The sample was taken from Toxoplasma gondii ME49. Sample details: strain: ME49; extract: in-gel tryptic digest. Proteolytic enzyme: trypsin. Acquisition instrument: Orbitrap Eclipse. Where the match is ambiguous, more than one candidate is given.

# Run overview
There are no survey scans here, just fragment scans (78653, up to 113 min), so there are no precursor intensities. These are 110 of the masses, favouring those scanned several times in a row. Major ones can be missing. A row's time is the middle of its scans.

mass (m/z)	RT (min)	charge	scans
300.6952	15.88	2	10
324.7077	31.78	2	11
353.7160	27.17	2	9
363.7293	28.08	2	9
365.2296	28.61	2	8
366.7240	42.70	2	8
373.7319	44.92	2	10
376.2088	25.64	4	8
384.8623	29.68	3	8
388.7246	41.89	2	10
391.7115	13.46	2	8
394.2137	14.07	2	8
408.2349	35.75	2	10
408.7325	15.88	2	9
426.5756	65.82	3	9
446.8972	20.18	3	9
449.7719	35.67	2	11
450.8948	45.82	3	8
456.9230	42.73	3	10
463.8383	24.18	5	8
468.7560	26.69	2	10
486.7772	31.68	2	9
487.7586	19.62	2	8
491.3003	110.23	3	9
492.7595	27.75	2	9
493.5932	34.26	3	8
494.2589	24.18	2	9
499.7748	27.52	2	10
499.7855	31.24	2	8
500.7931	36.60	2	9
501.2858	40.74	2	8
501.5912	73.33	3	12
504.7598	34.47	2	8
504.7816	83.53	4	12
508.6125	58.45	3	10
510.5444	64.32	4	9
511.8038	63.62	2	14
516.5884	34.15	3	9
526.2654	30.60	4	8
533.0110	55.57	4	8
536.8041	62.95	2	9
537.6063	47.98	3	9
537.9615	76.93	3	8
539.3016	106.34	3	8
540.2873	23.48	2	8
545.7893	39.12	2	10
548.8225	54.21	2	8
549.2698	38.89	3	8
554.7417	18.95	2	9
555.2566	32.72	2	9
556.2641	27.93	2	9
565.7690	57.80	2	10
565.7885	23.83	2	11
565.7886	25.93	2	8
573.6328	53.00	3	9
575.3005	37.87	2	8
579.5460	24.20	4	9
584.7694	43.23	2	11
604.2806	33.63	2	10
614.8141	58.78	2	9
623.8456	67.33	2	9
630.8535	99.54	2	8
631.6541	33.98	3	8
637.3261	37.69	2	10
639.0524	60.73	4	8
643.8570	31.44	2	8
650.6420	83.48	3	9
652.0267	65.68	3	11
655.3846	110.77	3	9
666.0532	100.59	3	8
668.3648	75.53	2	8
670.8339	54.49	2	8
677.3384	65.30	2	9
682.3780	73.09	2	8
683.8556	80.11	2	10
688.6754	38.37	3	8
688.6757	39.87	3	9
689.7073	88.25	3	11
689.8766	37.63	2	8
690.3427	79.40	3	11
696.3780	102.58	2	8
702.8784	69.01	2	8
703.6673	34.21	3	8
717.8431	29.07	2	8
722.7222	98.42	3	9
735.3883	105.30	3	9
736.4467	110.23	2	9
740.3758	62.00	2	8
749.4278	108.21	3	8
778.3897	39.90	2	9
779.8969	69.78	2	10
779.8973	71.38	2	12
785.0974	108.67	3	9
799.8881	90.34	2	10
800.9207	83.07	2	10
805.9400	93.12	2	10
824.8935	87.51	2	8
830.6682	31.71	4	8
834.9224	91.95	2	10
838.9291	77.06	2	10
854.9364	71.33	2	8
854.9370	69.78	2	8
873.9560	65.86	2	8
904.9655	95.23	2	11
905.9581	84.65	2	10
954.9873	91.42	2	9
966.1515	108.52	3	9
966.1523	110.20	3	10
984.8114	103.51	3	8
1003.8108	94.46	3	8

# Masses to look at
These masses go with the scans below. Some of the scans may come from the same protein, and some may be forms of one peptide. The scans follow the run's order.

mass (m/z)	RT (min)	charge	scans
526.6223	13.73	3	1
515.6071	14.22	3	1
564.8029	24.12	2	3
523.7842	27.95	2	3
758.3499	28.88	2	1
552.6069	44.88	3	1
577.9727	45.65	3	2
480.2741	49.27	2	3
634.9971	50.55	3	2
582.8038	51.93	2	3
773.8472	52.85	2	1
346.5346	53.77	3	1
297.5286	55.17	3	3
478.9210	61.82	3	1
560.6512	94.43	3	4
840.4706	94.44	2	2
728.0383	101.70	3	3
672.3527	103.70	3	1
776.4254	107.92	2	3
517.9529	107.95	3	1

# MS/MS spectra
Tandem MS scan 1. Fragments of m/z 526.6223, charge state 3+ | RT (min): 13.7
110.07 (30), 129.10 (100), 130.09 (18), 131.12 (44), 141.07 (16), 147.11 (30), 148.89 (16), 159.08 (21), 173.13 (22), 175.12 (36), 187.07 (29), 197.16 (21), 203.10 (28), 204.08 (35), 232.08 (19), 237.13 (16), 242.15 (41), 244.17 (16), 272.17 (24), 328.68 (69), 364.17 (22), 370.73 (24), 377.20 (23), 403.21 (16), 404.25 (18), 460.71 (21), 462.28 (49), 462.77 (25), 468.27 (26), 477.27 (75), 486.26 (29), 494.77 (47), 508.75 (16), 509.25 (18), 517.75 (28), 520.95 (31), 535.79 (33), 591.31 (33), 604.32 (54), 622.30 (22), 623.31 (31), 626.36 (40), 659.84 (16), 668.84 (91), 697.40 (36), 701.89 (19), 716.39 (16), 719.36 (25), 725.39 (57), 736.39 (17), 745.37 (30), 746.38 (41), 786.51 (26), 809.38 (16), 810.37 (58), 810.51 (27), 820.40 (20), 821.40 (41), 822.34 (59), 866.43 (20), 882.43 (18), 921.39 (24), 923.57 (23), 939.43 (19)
Peak labels:
175.12	y1 +R
272.17	y2 +P
328.68	y6^2
486.26	y9^2 +TVD
535.79	y10^2 +V
604.32	y11^2 +H
403.21	y11^3
668.84	y12^2 +E
725.39	y13^2 +I
659.84	y12-H2O^2
716.39	y13-H2O^2
520.95	parent-NH3^3
110.07	immonium H
Suggested sequence: KIEHVTVDGGNRPR - 99%
From: Peptidyl-prolyl cis-trans isomerase (TGME49_285760, A0A125YL73)

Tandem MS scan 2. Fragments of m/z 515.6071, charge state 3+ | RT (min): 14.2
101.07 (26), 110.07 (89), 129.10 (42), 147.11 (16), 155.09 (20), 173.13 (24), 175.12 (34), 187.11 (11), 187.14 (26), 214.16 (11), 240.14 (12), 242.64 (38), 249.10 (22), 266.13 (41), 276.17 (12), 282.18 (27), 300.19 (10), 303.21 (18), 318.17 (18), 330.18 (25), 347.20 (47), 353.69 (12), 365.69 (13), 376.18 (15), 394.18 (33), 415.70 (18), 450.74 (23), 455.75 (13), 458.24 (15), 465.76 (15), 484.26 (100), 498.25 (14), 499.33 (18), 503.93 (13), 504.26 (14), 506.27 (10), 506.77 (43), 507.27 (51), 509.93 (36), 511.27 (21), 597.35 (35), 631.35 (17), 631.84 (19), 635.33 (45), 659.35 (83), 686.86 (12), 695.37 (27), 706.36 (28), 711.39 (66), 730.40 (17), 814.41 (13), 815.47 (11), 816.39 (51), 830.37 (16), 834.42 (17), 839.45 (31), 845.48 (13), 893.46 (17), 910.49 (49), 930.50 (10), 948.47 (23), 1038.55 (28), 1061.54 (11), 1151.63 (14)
Peak labels:
175.12	y1 +R
276.17	y2 +T
347.20	y3 +A
484.26	y4 +H
242.64	y4^2
597.35	y5 +L
711.39	y6 +N
839.45	y7 +Q
910.49	y8 +A
455.75	y8^2
1038.55	y9 +Q
1151.63	y10 +I
266.13	b2 +HQ
394.18	b3 +Q
507.27	b4 +I
635.33	b5 +Q
318.17	b5^2
706.36	b6 +A
353.69	b6^2
834.42	b7 +Q
948.47	b8 +N
1061.54	b9 +L
330.18	y3-NH3
893.46	y8-NH3
511.27	y9-NH3^2
631.35	y11-H2O^2
631.84	y11-NH3^2
695.37	y12-H2O^2
249.10	b2-NH3
376.18	b3-H2O
509.93	parent-NH3^3
101.07	immonium Q
110.07	immonium H
Suggested sequence: HQQIQAQNLHATR - 99%
From: EF hand domain-containing protein (TGME49_227800, S8GFP6)

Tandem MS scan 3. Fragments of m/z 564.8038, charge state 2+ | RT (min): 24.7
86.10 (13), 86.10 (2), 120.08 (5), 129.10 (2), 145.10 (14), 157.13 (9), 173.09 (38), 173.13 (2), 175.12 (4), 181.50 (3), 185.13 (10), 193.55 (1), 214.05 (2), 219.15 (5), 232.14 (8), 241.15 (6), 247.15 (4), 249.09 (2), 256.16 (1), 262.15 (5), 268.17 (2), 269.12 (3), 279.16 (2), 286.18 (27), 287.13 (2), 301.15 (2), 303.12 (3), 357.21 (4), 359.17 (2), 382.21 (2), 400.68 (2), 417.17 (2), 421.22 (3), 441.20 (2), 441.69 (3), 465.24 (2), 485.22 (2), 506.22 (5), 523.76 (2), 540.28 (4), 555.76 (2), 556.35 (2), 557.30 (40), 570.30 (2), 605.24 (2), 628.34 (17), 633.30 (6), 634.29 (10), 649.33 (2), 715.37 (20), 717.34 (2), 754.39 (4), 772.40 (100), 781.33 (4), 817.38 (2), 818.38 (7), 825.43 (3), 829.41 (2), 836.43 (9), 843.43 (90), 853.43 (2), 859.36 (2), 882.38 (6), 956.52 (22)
Peak labels:
175.12	y1 +R
232.14	y2 +G
557.30	y5 +PVE
628.34	y6 +A
715.37	y7 +S
772.40	y8 +G
843.43	y9 +A
956.52	y10 +L
173.09	b2 +TA
286.18	b3 +L
357.21	b4 +A
540.28	y5-NH3
754.39	y8-H2O
268.17	b3-H2O
145.10	a2
157.13	internal AL-CO
185.13	internal AL
256.16	internal ALA
287.13	internal AGSA
86.10	immonium L/I
Suggested sequence: TALAGSAPVEGR - 99%
From: EF hand domain-containing protein (TGME49_227800, S8GFP6)

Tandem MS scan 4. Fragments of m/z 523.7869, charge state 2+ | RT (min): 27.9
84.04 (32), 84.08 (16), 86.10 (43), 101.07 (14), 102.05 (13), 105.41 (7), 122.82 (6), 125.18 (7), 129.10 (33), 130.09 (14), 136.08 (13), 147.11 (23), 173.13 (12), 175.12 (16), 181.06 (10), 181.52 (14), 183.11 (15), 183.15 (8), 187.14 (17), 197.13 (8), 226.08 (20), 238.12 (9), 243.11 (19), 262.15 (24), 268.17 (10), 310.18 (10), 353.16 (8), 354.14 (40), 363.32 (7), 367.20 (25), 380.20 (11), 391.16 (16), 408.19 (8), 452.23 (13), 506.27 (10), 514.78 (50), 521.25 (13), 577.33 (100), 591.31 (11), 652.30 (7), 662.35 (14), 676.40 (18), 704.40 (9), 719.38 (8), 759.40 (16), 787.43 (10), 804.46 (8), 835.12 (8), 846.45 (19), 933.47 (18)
Peak labels:
147.11	y1 +K
310.18	y2 +Y
367.20	y3 +G
577.33	y5 +PI
676.40	y6 +V
804.46	y7 +Q
243.11	b2 +QN
129.10	y1-H2O
130.09	y1-NH3
787.43	y7-NH3
226.08	b2-NH3
353.16	b3-H2O
354.14	b3-NH3
452.23	b4-H2O
719.38	b7-H2O
101.07	a1
514.78	parent-H2O^2
197.13	internal VP
268.17	internal PIG
84.04	immonium Q-NH3
84.08	immonium K-NH3
86.10	immonium L/I
136.08	immonium Y
Suggested sequence: QNQVPIGYK - 99%
From: Peptidyl-prolyl cis-trans isomerase (TGME49_285760, A0A125YL73)

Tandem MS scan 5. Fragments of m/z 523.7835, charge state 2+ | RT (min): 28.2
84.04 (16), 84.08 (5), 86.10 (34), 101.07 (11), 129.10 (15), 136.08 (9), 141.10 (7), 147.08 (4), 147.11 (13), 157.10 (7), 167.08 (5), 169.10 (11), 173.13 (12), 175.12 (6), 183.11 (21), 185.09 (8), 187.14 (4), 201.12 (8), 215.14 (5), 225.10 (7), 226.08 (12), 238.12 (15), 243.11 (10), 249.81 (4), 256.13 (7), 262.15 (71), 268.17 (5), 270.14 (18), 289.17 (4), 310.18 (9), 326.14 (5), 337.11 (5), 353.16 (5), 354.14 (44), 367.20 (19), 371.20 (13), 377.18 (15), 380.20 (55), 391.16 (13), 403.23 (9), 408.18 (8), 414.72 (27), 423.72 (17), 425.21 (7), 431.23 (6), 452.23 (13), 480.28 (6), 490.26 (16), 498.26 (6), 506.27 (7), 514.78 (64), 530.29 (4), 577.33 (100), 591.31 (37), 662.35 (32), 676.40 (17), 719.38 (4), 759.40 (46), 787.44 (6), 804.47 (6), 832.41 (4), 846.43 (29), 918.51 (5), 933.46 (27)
The same precursor as scan 4 and at about the same time. Shared peaks include scan 4's b2, y1, y2, y3, y5, y6 and y7.
Peak labels:
147.11	y1 +K
310.18	y2 +Y
367.20	y3 +G
480.28	y4 +I
577.33	y5 +P
289.17	y5^2
676.40	y6 +V
804.47	y7 +Q
918.51	y8 +N
243.11	b2 +QN
129.10	y1-H2O
787.44	y7-NH3
225.10	b2-H2O
226.08	b2-NH3
353.16	b3-H2O
354.14	b3-NH3
452.23	b4-H2O
719.38	b7-H2O
101.07	a1
514.78	parent-H2O^2
268.17	internal PIG
431.23	internal PIGY
84.04	immonium Q-NH3
84.08	immonium K-NH3
86.10	immonium L/I
136.08	immonium Y
Suggested sequence: QNQVPIGYK - 99%
From: Peptidyl-prolyl cis-trans isomerase (TGME49_285760, A0A125YL73)

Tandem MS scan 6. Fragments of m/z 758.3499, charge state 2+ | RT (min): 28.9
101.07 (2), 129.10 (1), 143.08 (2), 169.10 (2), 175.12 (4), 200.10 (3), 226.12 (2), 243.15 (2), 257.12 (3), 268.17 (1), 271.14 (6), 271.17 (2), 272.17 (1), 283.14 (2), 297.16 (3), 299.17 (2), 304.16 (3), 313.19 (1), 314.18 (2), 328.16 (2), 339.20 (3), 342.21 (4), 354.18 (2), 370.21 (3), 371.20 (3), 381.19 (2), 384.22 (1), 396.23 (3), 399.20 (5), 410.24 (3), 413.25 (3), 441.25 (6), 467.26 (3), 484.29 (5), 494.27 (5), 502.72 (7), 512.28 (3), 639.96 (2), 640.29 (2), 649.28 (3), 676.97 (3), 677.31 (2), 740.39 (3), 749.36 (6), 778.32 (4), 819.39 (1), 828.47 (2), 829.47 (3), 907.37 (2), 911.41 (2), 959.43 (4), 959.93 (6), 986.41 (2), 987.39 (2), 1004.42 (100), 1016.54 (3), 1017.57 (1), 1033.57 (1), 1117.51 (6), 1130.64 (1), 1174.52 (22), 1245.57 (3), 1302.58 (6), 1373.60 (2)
Peak labels:
175.12	y1 +R
304.16	y2 +E
649.28	y5 +SEE
778.32	y6 +E
907.37	y7 +E
1004.42	y8 +P
502.72	y8^2
1117.51	y9 +L
1174.52	y10 +G
1245.57	y11 +A
1302.58	y12 +G
143.08	b2 +AA
271.14	b4 +AG
399.20	b6 +AG
512.28	b7 +L
986.41	y8-H2O
987.39	y8-NH3
381.19	b6-H2O
494.27	b7-H2O
243.15	a4
371.20	a6
484.29	a7
200.10	internal AAG
257.12	internal AGAG
268.17	internal GLP
299.17	internal GAGL
339.20	internal AGLP
Suggested sequence: AAAGAGLPEESEEER - 99%
From: EF hand domain-containing protein (TGME49_227800, S8GFP6)

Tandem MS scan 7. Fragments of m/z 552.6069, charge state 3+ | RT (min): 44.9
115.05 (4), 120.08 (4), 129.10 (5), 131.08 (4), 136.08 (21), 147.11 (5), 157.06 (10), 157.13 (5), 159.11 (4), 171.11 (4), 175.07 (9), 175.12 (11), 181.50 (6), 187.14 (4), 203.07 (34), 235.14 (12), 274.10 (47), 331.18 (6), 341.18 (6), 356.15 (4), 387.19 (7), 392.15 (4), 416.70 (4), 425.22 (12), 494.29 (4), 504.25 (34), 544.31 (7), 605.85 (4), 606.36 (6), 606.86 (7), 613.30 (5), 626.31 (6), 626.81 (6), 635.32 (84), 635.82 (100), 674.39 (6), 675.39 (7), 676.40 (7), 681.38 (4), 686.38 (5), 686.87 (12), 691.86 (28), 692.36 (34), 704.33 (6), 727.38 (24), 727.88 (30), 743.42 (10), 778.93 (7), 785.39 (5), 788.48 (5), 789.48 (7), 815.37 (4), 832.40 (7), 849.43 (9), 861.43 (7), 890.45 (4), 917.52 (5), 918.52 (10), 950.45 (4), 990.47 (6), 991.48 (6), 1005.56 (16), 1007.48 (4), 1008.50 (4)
Peak labels:
175.12	y1 +R
494.29	y3 +YR
849.43	y6 +PEE
425.22	y6^2
1007.48	y8 +GT
504.25	y8^2
635.32	y10^2 +YV
691.86	y11^2 +L
727.38	y12^2 +A
203.07	b2 +SD
274.10	b3 +A
387.19	b4 +L
832.40	y6-NH3
416.70	y6-NH3^2
990.47	y8-NH3
626.31	y10-H2O^2
626.81	y10-NH3^2
175.07	a2
356.15	internal PEE
136.08	immonium Y
635.82	y10^2+i
692.36	y11^2+i
727.88	y12^2+i
991.48	y8-NH3+i
Suggested sequence: SDALYVGTPEEYRR - 99%
From: EF hand domain-containing protein (TGME49_227800, S8GFP6)

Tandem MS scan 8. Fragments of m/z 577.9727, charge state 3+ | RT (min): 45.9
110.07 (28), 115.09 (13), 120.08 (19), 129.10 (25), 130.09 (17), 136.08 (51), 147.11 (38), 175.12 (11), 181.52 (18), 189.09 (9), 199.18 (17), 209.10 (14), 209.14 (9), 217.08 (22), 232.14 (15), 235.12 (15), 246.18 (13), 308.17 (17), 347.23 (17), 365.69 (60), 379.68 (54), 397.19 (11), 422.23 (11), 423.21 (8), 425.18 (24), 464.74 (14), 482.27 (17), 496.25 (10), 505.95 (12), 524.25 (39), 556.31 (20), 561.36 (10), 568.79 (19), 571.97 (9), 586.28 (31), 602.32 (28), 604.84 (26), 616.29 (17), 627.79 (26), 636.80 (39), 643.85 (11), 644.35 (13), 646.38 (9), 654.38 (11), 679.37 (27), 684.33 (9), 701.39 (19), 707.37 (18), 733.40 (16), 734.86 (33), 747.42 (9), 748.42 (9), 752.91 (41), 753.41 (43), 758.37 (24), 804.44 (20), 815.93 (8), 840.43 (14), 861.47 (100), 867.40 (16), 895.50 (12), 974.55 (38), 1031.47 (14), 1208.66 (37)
Peak labels:
147.11	y1 +K
246.18	y2 +V
347.23	y3 +T
561.36	y5 +TI
733.40	y7 +GD
804.44	y8 +A
861.47	y9 +G
974.55	y10 +L
556.31	y11^2 +H
1208.66	y12 +P
604.84	y12^2
654.38	y13^2 +V
482.27	y14^3 +H
505.95	y15^3 +A
815.93	y16^2 +D
217.08	b2 +TD
425.18	b4 +AH
524.25	b5 +V
758.37	b7 +PH
379.68	b7^2
464.74	b9^2 +LG
586.28	b12^2 +AGD
636.80	b13^2 +T
129.10	y1-H2O
130.09	y1-NH3
422.23	y9-H2O^2
627.79	b13-H2O^2
684.33	b14-H2O^2
734.86	b15-H2O^2
189.09	a2
397.19	a4
496.25	a5
571.97	parent-H2O^3
209.10	internal AH
235.12	internal PH
308.17	internal AHV
110.07	immonium H
Suggested sequence: TDAHVPHLGAGDTITVK - 99%
From: Transmembrane protein (TGME49_252390, A0A125YX73)

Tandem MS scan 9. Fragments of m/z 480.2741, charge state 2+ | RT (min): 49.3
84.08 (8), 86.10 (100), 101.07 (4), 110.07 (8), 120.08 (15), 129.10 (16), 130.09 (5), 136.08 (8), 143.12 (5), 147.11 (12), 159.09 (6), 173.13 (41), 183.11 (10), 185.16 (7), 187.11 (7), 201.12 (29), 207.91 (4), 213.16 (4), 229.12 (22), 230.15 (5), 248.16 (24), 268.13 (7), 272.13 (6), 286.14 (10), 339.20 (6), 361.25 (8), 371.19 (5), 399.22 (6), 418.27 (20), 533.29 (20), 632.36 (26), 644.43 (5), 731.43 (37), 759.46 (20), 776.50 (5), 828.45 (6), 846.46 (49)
Peak labels:
147.11	y1 +K
248.16	y2 +T
361.25	y3 +I
418.27	y4 +G
533.29	y5 +D
632.36	y6 +V
731.43	y7 +V
846.46	y8 +D
229.12	b2 +ID
129.10	y1-H2O
130.09	y1-NH3
230.15	y2-H2O
828.45	y8-H2O
201.12	a2
272.13	internal VDG
286.14	internal DGI
371.19	internal VVDG
84.08	immonium K-NH3
86.10	immonium L/I
Suggested sequence: IDVVDGITK - 99%
From: Transmembrane protein (TGME49_252390, A0A125YX73)

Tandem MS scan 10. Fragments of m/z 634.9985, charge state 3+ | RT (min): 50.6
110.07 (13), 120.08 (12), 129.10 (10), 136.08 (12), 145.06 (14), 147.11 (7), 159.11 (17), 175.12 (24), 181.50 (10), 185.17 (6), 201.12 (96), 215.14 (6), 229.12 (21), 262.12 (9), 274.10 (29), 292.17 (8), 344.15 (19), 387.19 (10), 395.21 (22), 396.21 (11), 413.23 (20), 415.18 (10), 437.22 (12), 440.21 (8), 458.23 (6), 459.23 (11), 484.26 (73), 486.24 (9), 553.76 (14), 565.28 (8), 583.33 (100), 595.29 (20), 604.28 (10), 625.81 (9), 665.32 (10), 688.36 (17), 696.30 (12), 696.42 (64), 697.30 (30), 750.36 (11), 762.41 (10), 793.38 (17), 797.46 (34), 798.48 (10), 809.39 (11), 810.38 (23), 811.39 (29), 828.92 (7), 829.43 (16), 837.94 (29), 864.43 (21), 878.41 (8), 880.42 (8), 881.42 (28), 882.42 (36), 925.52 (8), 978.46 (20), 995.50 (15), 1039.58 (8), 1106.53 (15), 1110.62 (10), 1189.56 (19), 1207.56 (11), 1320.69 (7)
Peak labels:
175.12	y1 +R
413.23	y3 +TH
484.26	y4 +A
583.33	y5 +V
292.17	y5^2
696.42	y6 +L
797.46	y7 +T
925.52	y8 +Q
1039.58	y9 +N
1110.62	y10 +A
688.36	y12^2 +HQ
837.94	y15^2 +DAL
229.12	b2 +DI
344.15	b3 +D
415.18	b4 +A
665.32	b6 +LH
793.38	b7 +Q
864.43	b8 +A
978.46	b9 +N
1106.53	b10 +Q
553.76	b10^2
1207.56	b11 +T
604.28	b11^2
395.21	y3-H2O
396.21	y3-NH3
828.92	y15-H2O^2
829.43	y15-NH3^2
1189.56	b11-H2O
595.29	b11-H2O^2
201.12	a2
387.19	a4
215.14	internal TL
437.22	internal DALH
110.07	immonium H
Suggested sequence: DIDALHQANQTLVATHR - 99%
From: EF hand domain-containing protein (TGME49_227800, S8GFP6)

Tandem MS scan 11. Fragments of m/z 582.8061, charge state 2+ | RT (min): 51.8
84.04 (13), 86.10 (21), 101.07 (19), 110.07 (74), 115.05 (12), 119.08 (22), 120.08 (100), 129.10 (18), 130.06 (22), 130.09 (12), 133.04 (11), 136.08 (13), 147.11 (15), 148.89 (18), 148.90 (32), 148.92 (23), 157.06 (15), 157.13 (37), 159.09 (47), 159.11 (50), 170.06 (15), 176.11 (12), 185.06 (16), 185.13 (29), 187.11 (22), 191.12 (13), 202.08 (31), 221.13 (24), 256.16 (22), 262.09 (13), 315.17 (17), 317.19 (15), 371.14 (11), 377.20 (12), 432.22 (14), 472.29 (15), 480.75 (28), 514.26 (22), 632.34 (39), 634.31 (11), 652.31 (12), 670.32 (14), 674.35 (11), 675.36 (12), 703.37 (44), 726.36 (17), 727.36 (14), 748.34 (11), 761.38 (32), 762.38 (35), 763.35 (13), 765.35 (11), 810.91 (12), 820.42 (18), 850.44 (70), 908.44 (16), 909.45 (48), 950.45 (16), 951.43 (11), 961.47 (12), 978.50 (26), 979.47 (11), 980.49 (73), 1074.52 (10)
Peak labels:
317.19	y3 +AAR
432.22	y4 +D
632.34	y6 +SL
703.37	y7 +A
850.44	y8 +F
978.50	y9 +Q
187.11	b2 +SV
315.17	b3 +Q
961.47	y9-NH3
480.75	y9-H2O^2
159.11	a2
84.04	immonium Q-NH3
86.10	immonium L/I
101.07	immonium Q
120.08	immonium F
Suggested sequence: SVQFASLDAAR - 99%
From: EF hand domain-containing protein (TGME49_227800, S8GFP6)

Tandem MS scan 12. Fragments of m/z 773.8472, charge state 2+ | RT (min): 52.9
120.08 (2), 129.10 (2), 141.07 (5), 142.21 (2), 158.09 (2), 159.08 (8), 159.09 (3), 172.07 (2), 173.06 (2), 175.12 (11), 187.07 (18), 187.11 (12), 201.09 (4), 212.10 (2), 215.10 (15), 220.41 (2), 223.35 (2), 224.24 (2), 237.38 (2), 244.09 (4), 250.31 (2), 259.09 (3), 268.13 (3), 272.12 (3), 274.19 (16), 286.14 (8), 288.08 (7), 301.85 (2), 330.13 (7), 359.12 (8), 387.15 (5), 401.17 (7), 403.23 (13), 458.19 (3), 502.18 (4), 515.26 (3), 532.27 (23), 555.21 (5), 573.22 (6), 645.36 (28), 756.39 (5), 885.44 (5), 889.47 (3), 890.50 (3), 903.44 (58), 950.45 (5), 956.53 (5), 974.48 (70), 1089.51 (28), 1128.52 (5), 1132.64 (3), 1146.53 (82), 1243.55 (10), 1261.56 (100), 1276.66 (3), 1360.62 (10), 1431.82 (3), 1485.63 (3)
Peak labels:
175.12	y1 +R
274.19	y2 +V
403.23	y3 +E
532.27	y4 +E
645.36	y5 +I
903.44	y7 +EE
974.48	y8 +A
1089.51	y9 +D
1146.53	y10 +G
1261.56	y11 +D
1360.62	y12 +V
187.07	b2 +AD
286.14	b3 +V
401.17	b4 +D
458.19	b5 +G
573.22	b6 +D
158.09	y1-NH3
756.39	y6-H2O
885.44	y7-H2O
1128.52	y10-H2O
1243.55	y11-H2O
268.13	b3-H2O
555.21	b6-H2O
159.08	a2
173.06	internal DG
187.11	internal DV-CO
201.09	internal AE
215.10	internal DV
244.09	internal GDA
259.09	internal EE
272.12	internal VDG
288.08	internal DGD
330.13	internal DVD
359.12	internal DGDA
387.15	internal DVDG
Suggested sequence: ADVDGDAEEIEEVR - 99%
From: EF hand domain-containing protein (TGME49_227800, S8GFP6)

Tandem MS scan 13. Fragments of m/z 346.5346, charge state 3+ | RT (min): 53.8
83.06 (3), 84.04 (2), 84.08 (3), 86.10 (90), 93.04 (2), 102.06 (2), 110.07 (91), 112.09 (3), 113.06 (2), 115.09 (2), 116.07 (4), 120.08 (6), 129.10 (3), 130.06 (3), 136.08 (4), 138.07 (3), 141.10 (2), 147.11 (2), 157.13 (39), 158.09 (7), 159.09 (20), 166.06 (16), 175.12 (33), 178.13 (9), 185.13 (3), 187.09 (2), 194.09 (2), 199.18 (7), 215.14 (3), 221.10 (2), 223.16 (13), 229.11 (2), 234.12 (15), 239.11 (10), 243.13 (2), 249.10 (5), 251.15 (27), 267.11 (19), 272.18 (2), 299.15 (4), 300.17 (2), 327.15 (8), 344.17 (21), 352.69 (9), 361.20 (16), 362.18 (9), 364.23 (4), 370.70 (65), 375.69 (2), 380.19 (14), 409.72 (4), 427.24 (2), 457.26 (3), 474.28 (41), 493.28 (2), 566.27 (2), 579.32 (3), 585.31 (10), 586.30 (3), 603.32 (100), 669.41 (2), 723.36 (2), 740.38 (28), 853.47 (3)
Peak labels:
175.12	y1 +R
361.20	y2 +W
474.28	y3 +I
603.32	y4 +E
740.38	y5 +H
370.70	y5^2
853.47	y6 +L
427.24	y6^2
185.13	b2 +AL
158.09	y1-NH3
344.17	y2-NH3
457.26	y3-NH3
585.31	y4-H2O
586.30	y4-NH3
723.36	y5-NH3
362.18	y5-NH3^2
157.13	a2
215.14	internal EI-CO
223.16	internal LH-CO
239.11	internal HE-CO
243.13	internal EI
249.10	internal HE-H2O
251.15	internal LH
267.11	internal HE
272.18	internal IW-CO
300.17	internal IW
364.23	internal LLH
380.19	internal LHE
493.28	internal LLHE
566.27	internal HEIW
84.04	immonium E-H2O
86.10	immonium L/I
102.06	immonium E
110.07	immonium H
112.09	immonium R-NH3
159.09	immonium W
Suggested sequence: ALLHEIWR - 99%
From: EF hand domain-containing protein (TGME49_227800, S8GFP6)

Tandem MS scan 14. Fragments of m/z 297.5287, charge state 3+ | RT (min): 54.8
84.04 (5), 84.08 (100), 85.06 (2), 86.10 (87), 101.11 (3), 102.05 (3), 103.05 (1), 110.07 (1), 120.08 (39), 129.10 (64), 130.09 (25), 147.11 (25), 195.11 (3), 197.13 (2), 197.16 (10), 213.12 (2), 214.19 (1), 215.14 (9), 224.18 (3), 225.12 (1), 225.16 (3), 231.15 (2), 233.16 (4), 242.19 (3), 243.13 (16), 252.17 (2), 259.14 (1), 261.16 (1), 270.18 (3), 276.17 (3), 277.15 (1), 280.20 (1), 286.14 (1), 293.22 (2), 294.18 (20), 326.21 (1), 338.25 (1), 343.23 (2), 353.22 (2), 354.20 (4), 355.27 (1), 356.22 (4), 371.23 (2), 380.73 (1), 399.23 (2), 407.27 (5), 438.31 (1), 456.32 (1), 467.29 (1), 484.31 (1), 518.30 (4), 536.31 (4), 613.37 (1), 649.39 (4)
Peak labels:
147.11	y1 +K
294.18	y2 +F
407.27	y3 +L
536.31	y4 +E
649.39	y5 +I
242.19	b2 +IK
355.27	b3 +I
484.31	b4 +E
129.10	y1-H2O
130.09	y1-NH3
276.17	y2-H2O
277.15	y2-NH3
518.30	y4-H2O
380.73	y6-NH3^2
224.18	b2-H2O
225.16	b2-NH3
338.25	b3-NH3
467.29	b4-NH3
214.19	a2
456.32	a4
215.14	internal IE-CO
225.12	internal IE-H2O
233.16	internal LF-CO
243.13	internal IE
261.16	internal LF
353.22	internal KIE-H2O
356.22	internal IEL
371.23	internal KIE
84.04	immonium E-H2O
84.08	immonium K-NH3
86.10	immonium L/I
101.11	immonium K
102.05	immonium E
120.08	immonium F
Suggested sequence: IKIELFK - 99%
From: Peptidyl-prolyl cis-trans isomerase (TGME49_285760, A0A125YL73)

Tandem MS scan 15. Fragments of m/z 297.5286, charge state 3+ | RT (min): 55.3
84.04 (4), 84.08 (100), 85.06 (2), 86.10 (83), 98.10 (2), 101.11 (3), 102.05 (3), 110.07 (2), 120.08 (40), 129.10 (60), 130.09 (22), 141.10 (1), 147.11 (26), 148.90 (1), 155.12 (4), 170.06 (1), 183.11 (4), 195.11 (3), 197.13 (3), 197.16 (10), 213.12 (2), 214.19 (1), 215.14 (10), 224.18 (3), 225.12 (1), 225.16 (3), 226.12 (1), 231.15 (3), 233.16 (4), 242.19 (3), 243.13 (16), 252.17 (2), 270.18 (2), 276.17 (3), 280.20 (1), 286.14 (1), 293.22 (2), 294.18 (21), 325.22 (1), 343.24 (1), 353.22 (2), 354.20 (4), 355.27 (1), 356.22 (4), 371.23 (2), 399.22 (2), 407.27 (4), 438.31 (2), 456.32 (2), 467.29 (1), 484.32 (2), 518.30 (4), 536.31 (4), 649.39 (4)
The same precursor as scan 14. The peaks in common include scan 14's b2, b3, b4, y1, y2, y3, y4 and y5.
Peak labels:
147.11	y1 +K
294.18	y2 +F
407.27	y3 +L
536.31	y4 +E
649.39	y5 +I
242.19	b2 +IK
355.27	b3 +I
484.32	b4 +E
129.10	y1-H2O
130.09	y1-NH3
276.17	y2-H2O
518.30	y4-H2O
224.18	b2-H2O
225.16	b2-NH3
467.29	b4-NH3
214.19	a2
456.32	a4
215.14	internal IE-CO
225.12	internal IE-H2O
243.13	internal IE
353.22	internal KIE-H2O
356.22	internal IEL
371.23	internal KIE
84.04	immonium E-H2O
84.08	immonium K-NH3
86.10	immonium L/I
101.11	immonium K
102.05	immonium E
120.08	immonium F
Suggested sequence: IKIELFK - 99%
From: Peptidyl-prolyl cis-trans isomerase (TGME49_285760, A0A125YL73)

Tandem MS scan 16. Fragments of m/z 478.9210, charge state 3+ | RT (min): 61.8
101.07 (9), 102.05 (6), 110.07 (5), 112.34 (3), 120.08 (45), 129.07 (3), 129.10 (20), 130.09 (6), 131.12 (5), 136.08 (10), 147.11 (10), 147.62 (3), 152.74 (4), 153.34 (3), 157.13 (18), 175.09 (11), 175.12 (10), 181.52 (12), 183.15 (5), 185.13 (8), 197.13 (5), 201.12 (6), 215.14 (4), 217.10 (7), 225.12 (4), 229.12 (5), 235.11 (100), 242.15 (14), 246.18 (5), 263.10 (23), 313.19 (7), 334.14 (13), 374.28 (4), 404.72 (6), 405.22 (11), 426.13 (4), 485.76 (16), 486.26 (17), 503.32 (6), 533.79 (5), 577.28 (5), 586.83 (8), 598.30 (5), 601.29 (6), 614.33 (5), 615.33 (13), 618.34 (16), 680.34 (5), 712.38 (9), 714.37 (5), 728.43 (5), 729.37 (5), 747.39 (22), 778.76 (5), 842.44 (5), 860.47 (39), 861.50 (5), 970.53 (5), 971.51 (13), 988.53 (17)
Peak labels:
147.11	y1 +K
246.18	y2 +V
374.28	y3 +K
503.32	y4 +E
618.34	y5 +D
747.39	y6 +E
860.47	y7 +L
988.53	y8 +Q
586.83	y10^2 +AL
263.10	b2 +DF
334.14	b3 +A
129.10	y1-H2O
130.09	y1-NH3
729.37	y6-H2O
970.53	y8-H2O
971.51	y8-NH3
485.76	y8-H2O^2
486.26	y8-NH3^2
235.11	a2
157.13	internal AL-CO
185.13	internal AL
242.15	internal LQ
313.19	internal ALQ
101.07	immonium Q
102.05	immonium E
120.08	immonium F
Suggested sequence: DFALQLEDEKVK - 99%
From: EF hand domain-containing protein (TGME49_227800, S8GFP6)

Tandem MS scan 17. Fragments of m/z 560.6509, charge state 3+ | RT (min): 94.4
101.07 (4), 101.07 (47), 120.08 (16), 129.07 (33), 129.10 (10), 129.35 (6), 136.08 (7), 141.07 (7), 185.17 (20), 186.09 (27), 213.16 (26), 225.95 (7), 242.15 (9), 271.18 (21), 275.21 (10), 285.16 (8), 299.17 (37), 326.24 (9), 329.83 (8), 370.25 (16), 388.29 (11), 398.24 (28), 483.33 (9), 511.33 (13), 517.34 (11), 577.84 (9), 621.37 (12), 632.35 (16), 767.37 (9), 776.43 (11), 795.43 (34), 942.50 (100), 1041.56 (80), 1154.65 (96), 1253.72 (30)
Peak labels:
275.21	y2 +KK
388.29	y3 +L
517.34	y4 +E
632.35	y5 +D
795.43	y6 +Y
942.50	y7 +F
1041.56	y8 +V
1154.65	y9 +L
1253.72	y10 +V
129.07	b2 +GA
186.09	b3 +G
129.10	y1-H2O
621.37	b8-H2O
101.07	a2
185.17	internal LV-CO
213.16	internal LV
242.15	internal GAL
299.17	internal GGAL
326.24	internal LVL
120.08	immonium F
136.08	immonium Y
Suggested sequence: GAGGALVLVFYDELKK - 99%
From: ADP/ATP translocase (TGME49_249900, A0A125YLS6)

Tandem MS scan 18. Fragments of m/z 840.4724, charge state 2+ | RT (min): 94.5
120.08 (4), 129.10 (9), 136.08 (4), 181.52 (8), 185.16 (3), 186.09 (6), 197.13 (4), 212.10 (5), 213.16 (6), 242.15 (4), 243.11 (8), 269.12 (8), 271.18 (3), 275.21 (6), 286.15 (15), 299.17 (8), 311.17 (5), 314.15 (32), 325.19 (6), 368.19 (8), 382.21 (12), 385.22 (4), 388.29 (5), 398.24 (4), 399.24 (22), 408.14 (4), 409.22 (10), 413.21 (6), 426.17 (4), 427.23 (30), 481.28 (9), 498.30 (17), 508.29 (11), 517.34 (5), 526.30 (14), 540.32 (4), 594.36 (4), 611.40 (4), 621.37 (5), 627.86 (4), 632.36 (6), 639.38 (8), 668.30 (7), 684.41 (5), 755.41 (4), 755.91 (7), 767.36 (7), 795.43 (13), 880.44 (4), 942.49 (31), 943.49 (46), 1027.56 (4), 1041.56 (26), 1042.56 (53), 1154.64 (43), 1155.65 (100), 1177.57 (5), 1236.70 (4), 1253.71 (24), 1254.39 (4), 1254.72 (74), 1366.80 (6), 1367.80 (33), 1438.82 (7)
Same neutral mass as scan 17, at another charge and at about the same time. The peaks in common include that scan's y3, y4, y5, y6, y7, y8, y9 and y10.
Peak labels:
275.21	y2 +KK
388.29	y3 +L
517.34	y4 +E
632.36	y5 +D
795.43	y6 +Y
942.49	y7 +F
1041.56	y8 +V
1154.64	y9 +L
1253.71	y10 +V
1366.80	y11 +L
186.09	b3 +GAG
243.11	b4 +G
314.15	b5 +A
427.23	b6 +L
526.30	b7 +V
639.38	b8 +L
129.10	y1-H2O
1236.70	y10-NH3
409.22	b6-H2O
508.29	b7-H2O
621.37	b8-H2O
286.15	a5
399.24	a6
498.30	a7
242.15	internal GAL
299.17	internal GGAL
408.14	internal YDE
426.17	internal FYD
120.08	immonium F
136.08	immonium Y
Suggested sequence: GAGGALVLVFYDELKK - 99%
From: ADP/ATP translocase (TGME49_249900, A0A125YLS6)

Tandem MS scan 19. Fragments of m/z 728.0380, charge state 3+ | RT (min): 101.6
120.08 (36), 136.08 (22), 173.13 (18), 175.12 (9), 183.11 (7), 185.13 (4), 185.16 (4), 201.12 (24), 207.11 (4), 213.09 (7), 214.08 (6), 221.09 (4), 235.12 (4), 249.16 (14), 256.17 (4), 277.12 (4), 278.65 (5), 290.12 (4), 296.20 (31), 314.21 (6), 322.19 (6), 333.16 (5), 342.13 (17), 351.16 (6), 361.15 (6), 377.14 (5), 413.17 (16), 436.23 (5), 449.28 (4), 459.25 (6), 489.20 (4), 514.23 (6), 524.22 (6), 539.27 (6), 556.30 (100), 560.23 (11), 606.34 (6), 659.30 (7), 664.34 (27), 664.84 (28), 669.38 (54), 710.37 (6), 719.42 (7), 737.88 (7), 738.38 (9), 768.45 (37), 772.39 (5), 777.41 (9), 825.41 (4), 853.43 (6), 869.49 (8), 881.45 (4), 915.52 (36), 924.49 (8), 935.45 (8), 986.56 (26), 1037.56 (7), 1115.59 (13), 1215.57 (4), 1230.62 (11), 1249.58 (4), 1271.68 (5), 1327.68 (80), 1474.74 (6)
Peak labels:
175.12	y1 +R
322.19	y2 +F
459.25	y3 +H
556.30	y4 +P
278.65	y4^2
669.38	y5 +L
768.45	y6 +V
915.52	y7 +F
986.56	y8 +A
1115.59	y9 +E
1230.62	y10 +D
1327.68	y11 +P
664.34	y11^2
1474.74	y12 +F
737.88	y12^2
853.43	y15^2 +GSS
201.12	b2 +LS
314.21	b3 +I
539.27	y4-NH3
772.39	y13-H2O^2
183.11	b2-H2O
296.20	b3-H2O
1249.58	b12-H2O
173.13	a2
213.09	internal PD
221.09	internal YG
235.12	internal PH
342.13	internal PDE
413.17	internal PDEA
489.20	internal FPDE
560.23	internal PDEAF
659.30	internal PDEAFV
120.08	immonium F
136.08	immonium Y
664.84	y11^2+i
738.38	y12^2+i
Suggested sequence: LSIYGSSFPDEAFVLPHFR - 99%
From: Peptidyl-prolyl cis-trans isomerase (TGME49_285760, A0A125YL73)

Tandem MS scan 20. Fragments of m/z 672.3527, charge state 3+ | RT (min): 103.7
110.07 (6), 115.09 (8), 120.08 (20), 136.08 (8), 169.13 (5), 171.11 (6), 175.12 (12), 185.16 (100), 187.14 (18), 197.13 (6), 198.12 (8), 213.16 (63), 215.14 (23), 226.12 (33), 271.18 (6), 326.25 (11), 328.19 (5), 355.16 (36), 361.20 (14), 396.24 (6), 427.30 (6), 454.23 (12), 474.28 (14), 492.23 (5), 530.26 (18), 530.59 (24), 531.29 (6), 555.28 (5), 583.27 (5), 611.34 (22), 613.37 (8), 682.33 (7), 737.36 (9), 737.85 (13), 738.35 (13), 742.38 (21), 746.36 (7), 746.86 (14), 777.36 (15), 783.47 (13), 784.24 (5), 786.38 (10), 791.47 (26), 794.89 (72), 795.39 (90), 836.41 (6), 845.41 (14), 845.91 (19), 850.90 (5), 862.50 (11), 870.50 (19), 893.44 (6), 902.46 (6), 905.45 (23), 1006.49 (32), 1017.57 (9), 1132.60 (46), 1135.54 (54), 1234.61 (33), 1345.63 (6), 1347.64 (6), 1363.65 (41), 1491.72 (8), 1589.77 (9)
Peak labels:
175.12	y1 +R
361.20	y2 +W
474.28	y3 +L
611.34	y4 +H
742.38	y5 +M
905.45	y6 +Y
1006.49	y7 +T
1135.54	y8 +E
1234.61	y9 +V
1363.65	y10 +E
682.33	y10^2
1491.72	y11 +Q
746.36	y11^2
794.89	y12^2 +P
845.41	y13^2 +T
213.16	b2 +LV
326.25	b3 +L
427.30	b4 +T
1345.63	y10-H2O
737.36	y11-H2O^2
786.38	y12-NH3^2
836.41	y13-H2O^2
893.44	y14-NH3^2
862.50	b8-H2O
185.16	a2
187.14	internal LT-CO
197.13	internal LT-H2O
198.12	internal PQ-CO
215.14	internal LT
226.12	internal PQ
355.16	internal PQE
454.23	internal PQEV
583.27	internal PQEVE
110.07	immonium H
136.08	immonium Y
795.39	y12^2+i
845.91	y13^2+i
Suggested sequence: LVLTPQEVETYMHLWR - 99%
From: EF hand domain-containing protein (TGME49_227800, S8GFP6)
Apparently also in the isolation window: IVDFSGLLDLPR [z=2] - b3 328.19, y5 613.37, y7 783.47, y8 870.50, y9 1017.57, y10 1132.60

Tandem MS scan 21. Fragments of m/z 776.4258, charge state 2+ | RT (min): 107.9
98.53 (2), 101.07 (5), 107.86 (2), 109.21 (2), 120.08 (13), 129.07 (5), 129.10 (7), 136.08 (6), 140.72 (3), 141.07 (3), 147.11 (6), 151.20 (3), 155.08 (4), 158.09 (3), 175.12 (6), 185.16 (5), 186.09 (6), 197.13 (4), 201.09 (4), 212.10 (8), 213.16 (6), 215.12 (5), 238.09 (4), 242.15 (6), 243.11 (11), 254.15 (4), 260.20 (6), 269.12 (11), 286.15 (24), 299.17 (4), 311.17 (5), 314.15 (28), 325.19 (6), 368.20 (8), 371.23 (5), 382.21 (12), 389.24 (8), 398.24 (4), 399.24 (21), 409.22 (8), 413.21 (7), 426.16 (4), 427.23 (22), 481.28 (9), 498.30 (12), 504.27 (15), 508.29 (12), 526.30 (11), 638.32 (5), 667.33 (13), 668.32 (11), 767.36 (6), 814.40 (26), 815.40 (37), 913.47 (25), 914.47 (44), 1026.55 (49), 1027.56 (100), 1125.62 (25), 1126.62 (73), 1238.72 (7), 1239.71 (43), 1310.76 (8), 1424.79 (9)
Compared with scan 18, this peptide measures about 128.09 Da lighter. The peaks in common include that scan's b3, b4, b5, b6 and b7. Shifted by that mass: scan 18's y2 to 147.11 (y1 here), y3 to 260.20 (y2 here), y4 to 389.24 (y3 here), y5 to 504.27 (y4 here), y6 to 667.33 (y5 here).
Peak labels:
147.11	y1 +K
260.20	y2 +L
389.24	y3 +E
504.27	y4 +D
667.33	y5 +Y
814.40	y6 +F
913.47	y7 +V
1026.55	y8 +L
1125.62	y9 +V
129.07	b2 +GA
186.09	b3 +G
243.11	b4 +G
314.15	b5 +A
427.23	b6 +L
526.30	b7 +V
129.10	y1-H2O
371.23	y3-H2O
409.22	b6-H2O
508.29	b7-H2O
101.07	a2
158.09	a3
215.12	a4
286.15	a5
399.24	a6
498.30	a7
242.15	internal GAL
299.17	internal GGAL
426.16	internal FYD
120.08	immonium F
136.08	immonium Y
Suggested sequence: GAGGALVLVFYDELK - 99%
From: ADP/ATP translocase (TGME49_249900, A0A125YLS6)

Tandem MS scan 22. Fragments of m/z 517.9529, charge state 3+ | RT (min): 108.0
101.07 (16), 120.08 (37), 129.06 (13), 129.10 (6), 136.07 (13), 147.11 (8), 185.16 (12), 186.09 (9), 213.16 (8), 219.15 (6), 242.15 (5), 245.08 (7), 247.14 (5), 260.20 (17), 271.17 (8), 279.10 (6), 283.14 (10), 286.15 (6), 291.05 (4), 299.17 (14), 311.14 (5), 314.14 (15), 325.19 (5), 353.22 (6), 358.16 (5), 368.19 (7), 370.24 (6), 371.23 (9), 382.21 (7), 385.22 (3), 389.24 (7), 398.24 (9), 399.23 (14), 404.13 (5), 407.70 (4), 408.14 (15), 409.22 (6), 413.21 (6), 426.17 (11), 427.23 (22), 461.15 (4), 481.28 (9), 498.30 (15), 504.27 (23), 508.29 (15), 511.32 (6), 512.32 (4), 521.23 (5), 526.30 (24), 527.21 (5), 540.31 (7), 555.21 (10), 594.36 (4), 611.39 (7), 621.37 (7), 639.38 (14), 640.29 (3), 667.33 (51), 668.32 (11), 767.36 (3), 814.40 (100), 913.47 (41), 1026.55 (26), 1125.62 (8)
Same neutral mass as scan 21, in a different charge state and at about the same time. Shared peaks include scan 21's y2, y3, y4, y5, y6, y7, y8 and y9.
Peak labels:
147.11	y1 +K
260.20	y2 +L
389.24	y3 +E
504.27	y4 +D
667.33	y5 +Y
814.40	y6 +F
407.70	y6^2
913.47	y7 +V
1026.55	y8 +L
1125.62	y9 +V
129.06	b2 +GA
186.09	b3 +G
314.14	b5 +GA
427.23	b6 +L
526.30	b7 +V
639.38	b8 +L
129.10	y1-H2O
371.23	y3-H2O
409.22	b6-H2O
508.29	b7-H2O
621.37	b8-H2O
101.07	a2
286.15	a5
399.23	a6
498.30	a7
611.39	a8
185.16	internal LV-CO
213.16	internal LV
219.15	internal VF-CO
242.15	internal GAL
245.08	internal DE
247.14	internal VF
279.10	internal YD
283.14	internal FY-CO
299.17	internal GGAL
311.14	internal FY
358.16	internal DEL
408.14	internal YDE
426.17	internal FYD
521.23	internal YDEL
555.21	internal FYDE
120.08	immonium F
136.07	immonium Y
Suggested sequence: GAGGALVLVFYDELK - 99%
From: ADP/ATP translocase (TGME49_249900, A0A125YLS6)

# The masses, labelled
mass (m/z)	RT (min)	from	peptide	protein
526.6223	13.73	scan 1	KIEHVTVDGGNRPR	Peptidyl-prolyl cis-trans isomerase (A0A125YL73)
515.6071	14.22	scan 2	HQQIQAQNLHATR	EF hand domain-containing protein (S8GFP6)
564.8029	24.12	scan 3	TALAGSAPVEGR	EF hand domain-containing protein (S8GFP6)
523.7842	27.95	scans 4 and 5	QNQVPIGYK	Peptidyl-prolyl cis-trans isomerase (A0A125YL73)
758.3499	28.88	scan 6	AAAGAGLPEESEEER	EF hand domain-containing protein (S8GFP6)
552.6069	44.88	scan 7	SDALYVGTPEEYRR	EF hand domain-containing protein (S8GFP6)
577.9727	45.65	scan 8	TDAHVPHLGAGDTITVK	Transmembrane protein (A0A125YX73)
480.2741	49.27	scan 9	IDVVDGITK	Transmembrane protein (A0A125YX73)
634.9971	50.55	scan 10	DIDALHQANQTLVATHR	EF hand domain-containing protein (S8GFP6)
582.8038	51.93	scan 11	SVQFASLDAAR	EF hand domain-containing protein (S8GFP6)
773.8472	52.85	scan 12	ADVDGDAEEIEEVR	EF hand domain-containing protein (S8GFP6)
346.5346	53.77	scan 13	ALLHEIWR	EF hand domain-containing protein (S8GFP6)
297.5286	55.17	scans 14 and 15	IKIELFK	Peptidyl-prolyl cis-trans isomerase (A0A125YL73)
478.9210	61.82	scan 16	DFALQLEDEKVK	EF hand domain-containing protein (S8GFP6)
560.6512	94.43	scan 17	GAGGALVLVFYDELKK	ADP/ATP translocase (A0A125YLS6)
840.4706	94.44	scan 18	GAGGALVLVFYDELKK	ADP/ATP translocase (A0A125YLS6)
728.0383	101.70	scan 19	LSIYGSSFPDEAFVLPHFR	Peptidyl-prolyl cis-trans isomerase (A0A125YL73)
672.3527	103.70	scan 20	LVLTPQEVETYMHLWR	EF hand domain-containing protein (S8GFP6)
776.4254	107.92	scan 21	GAGGALVLVFYDELK	ADP/ATP translocase (A0A125YLS6)
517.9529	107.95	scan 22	GAGGALVLVFYDELK	ADP/ATP translocase (A0A125YLS6)

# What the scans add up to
- Scans 1, 4, 5, 14, 15 and 19: 4 peptides of Peptidyl-prolyl cis-trans isomerase (TGME49_285760, A0A125YL73). These scans cover residues 59-65, 85-93, 120-138 and 187-200 of its 211 residues.
- Scans 2, 3, 6, 7, 10, 11, 12, 13, 16 and 20: 10 peptides of EF hand domain-containing protein (TGME49_227800, S8GFP6). These scans cover residues 152-167, 198-205, 319-332, 638-652, 673-686, 712-723, 765-794, 851-861 and 903-914 of its 1280 residues.
- Scans 8 and 9: 2 peptides of Transmembrane protein (TGME49_252390, A0A125YX73). These scans cover residues 59-84 of its 103 residues.
- Scans 17, 18, 21 and 22: 2 peptides of ADP/ATP translocase (TGME49_249900, A0A125YLS6). These scans cover residues 300-315 of its 318 residues.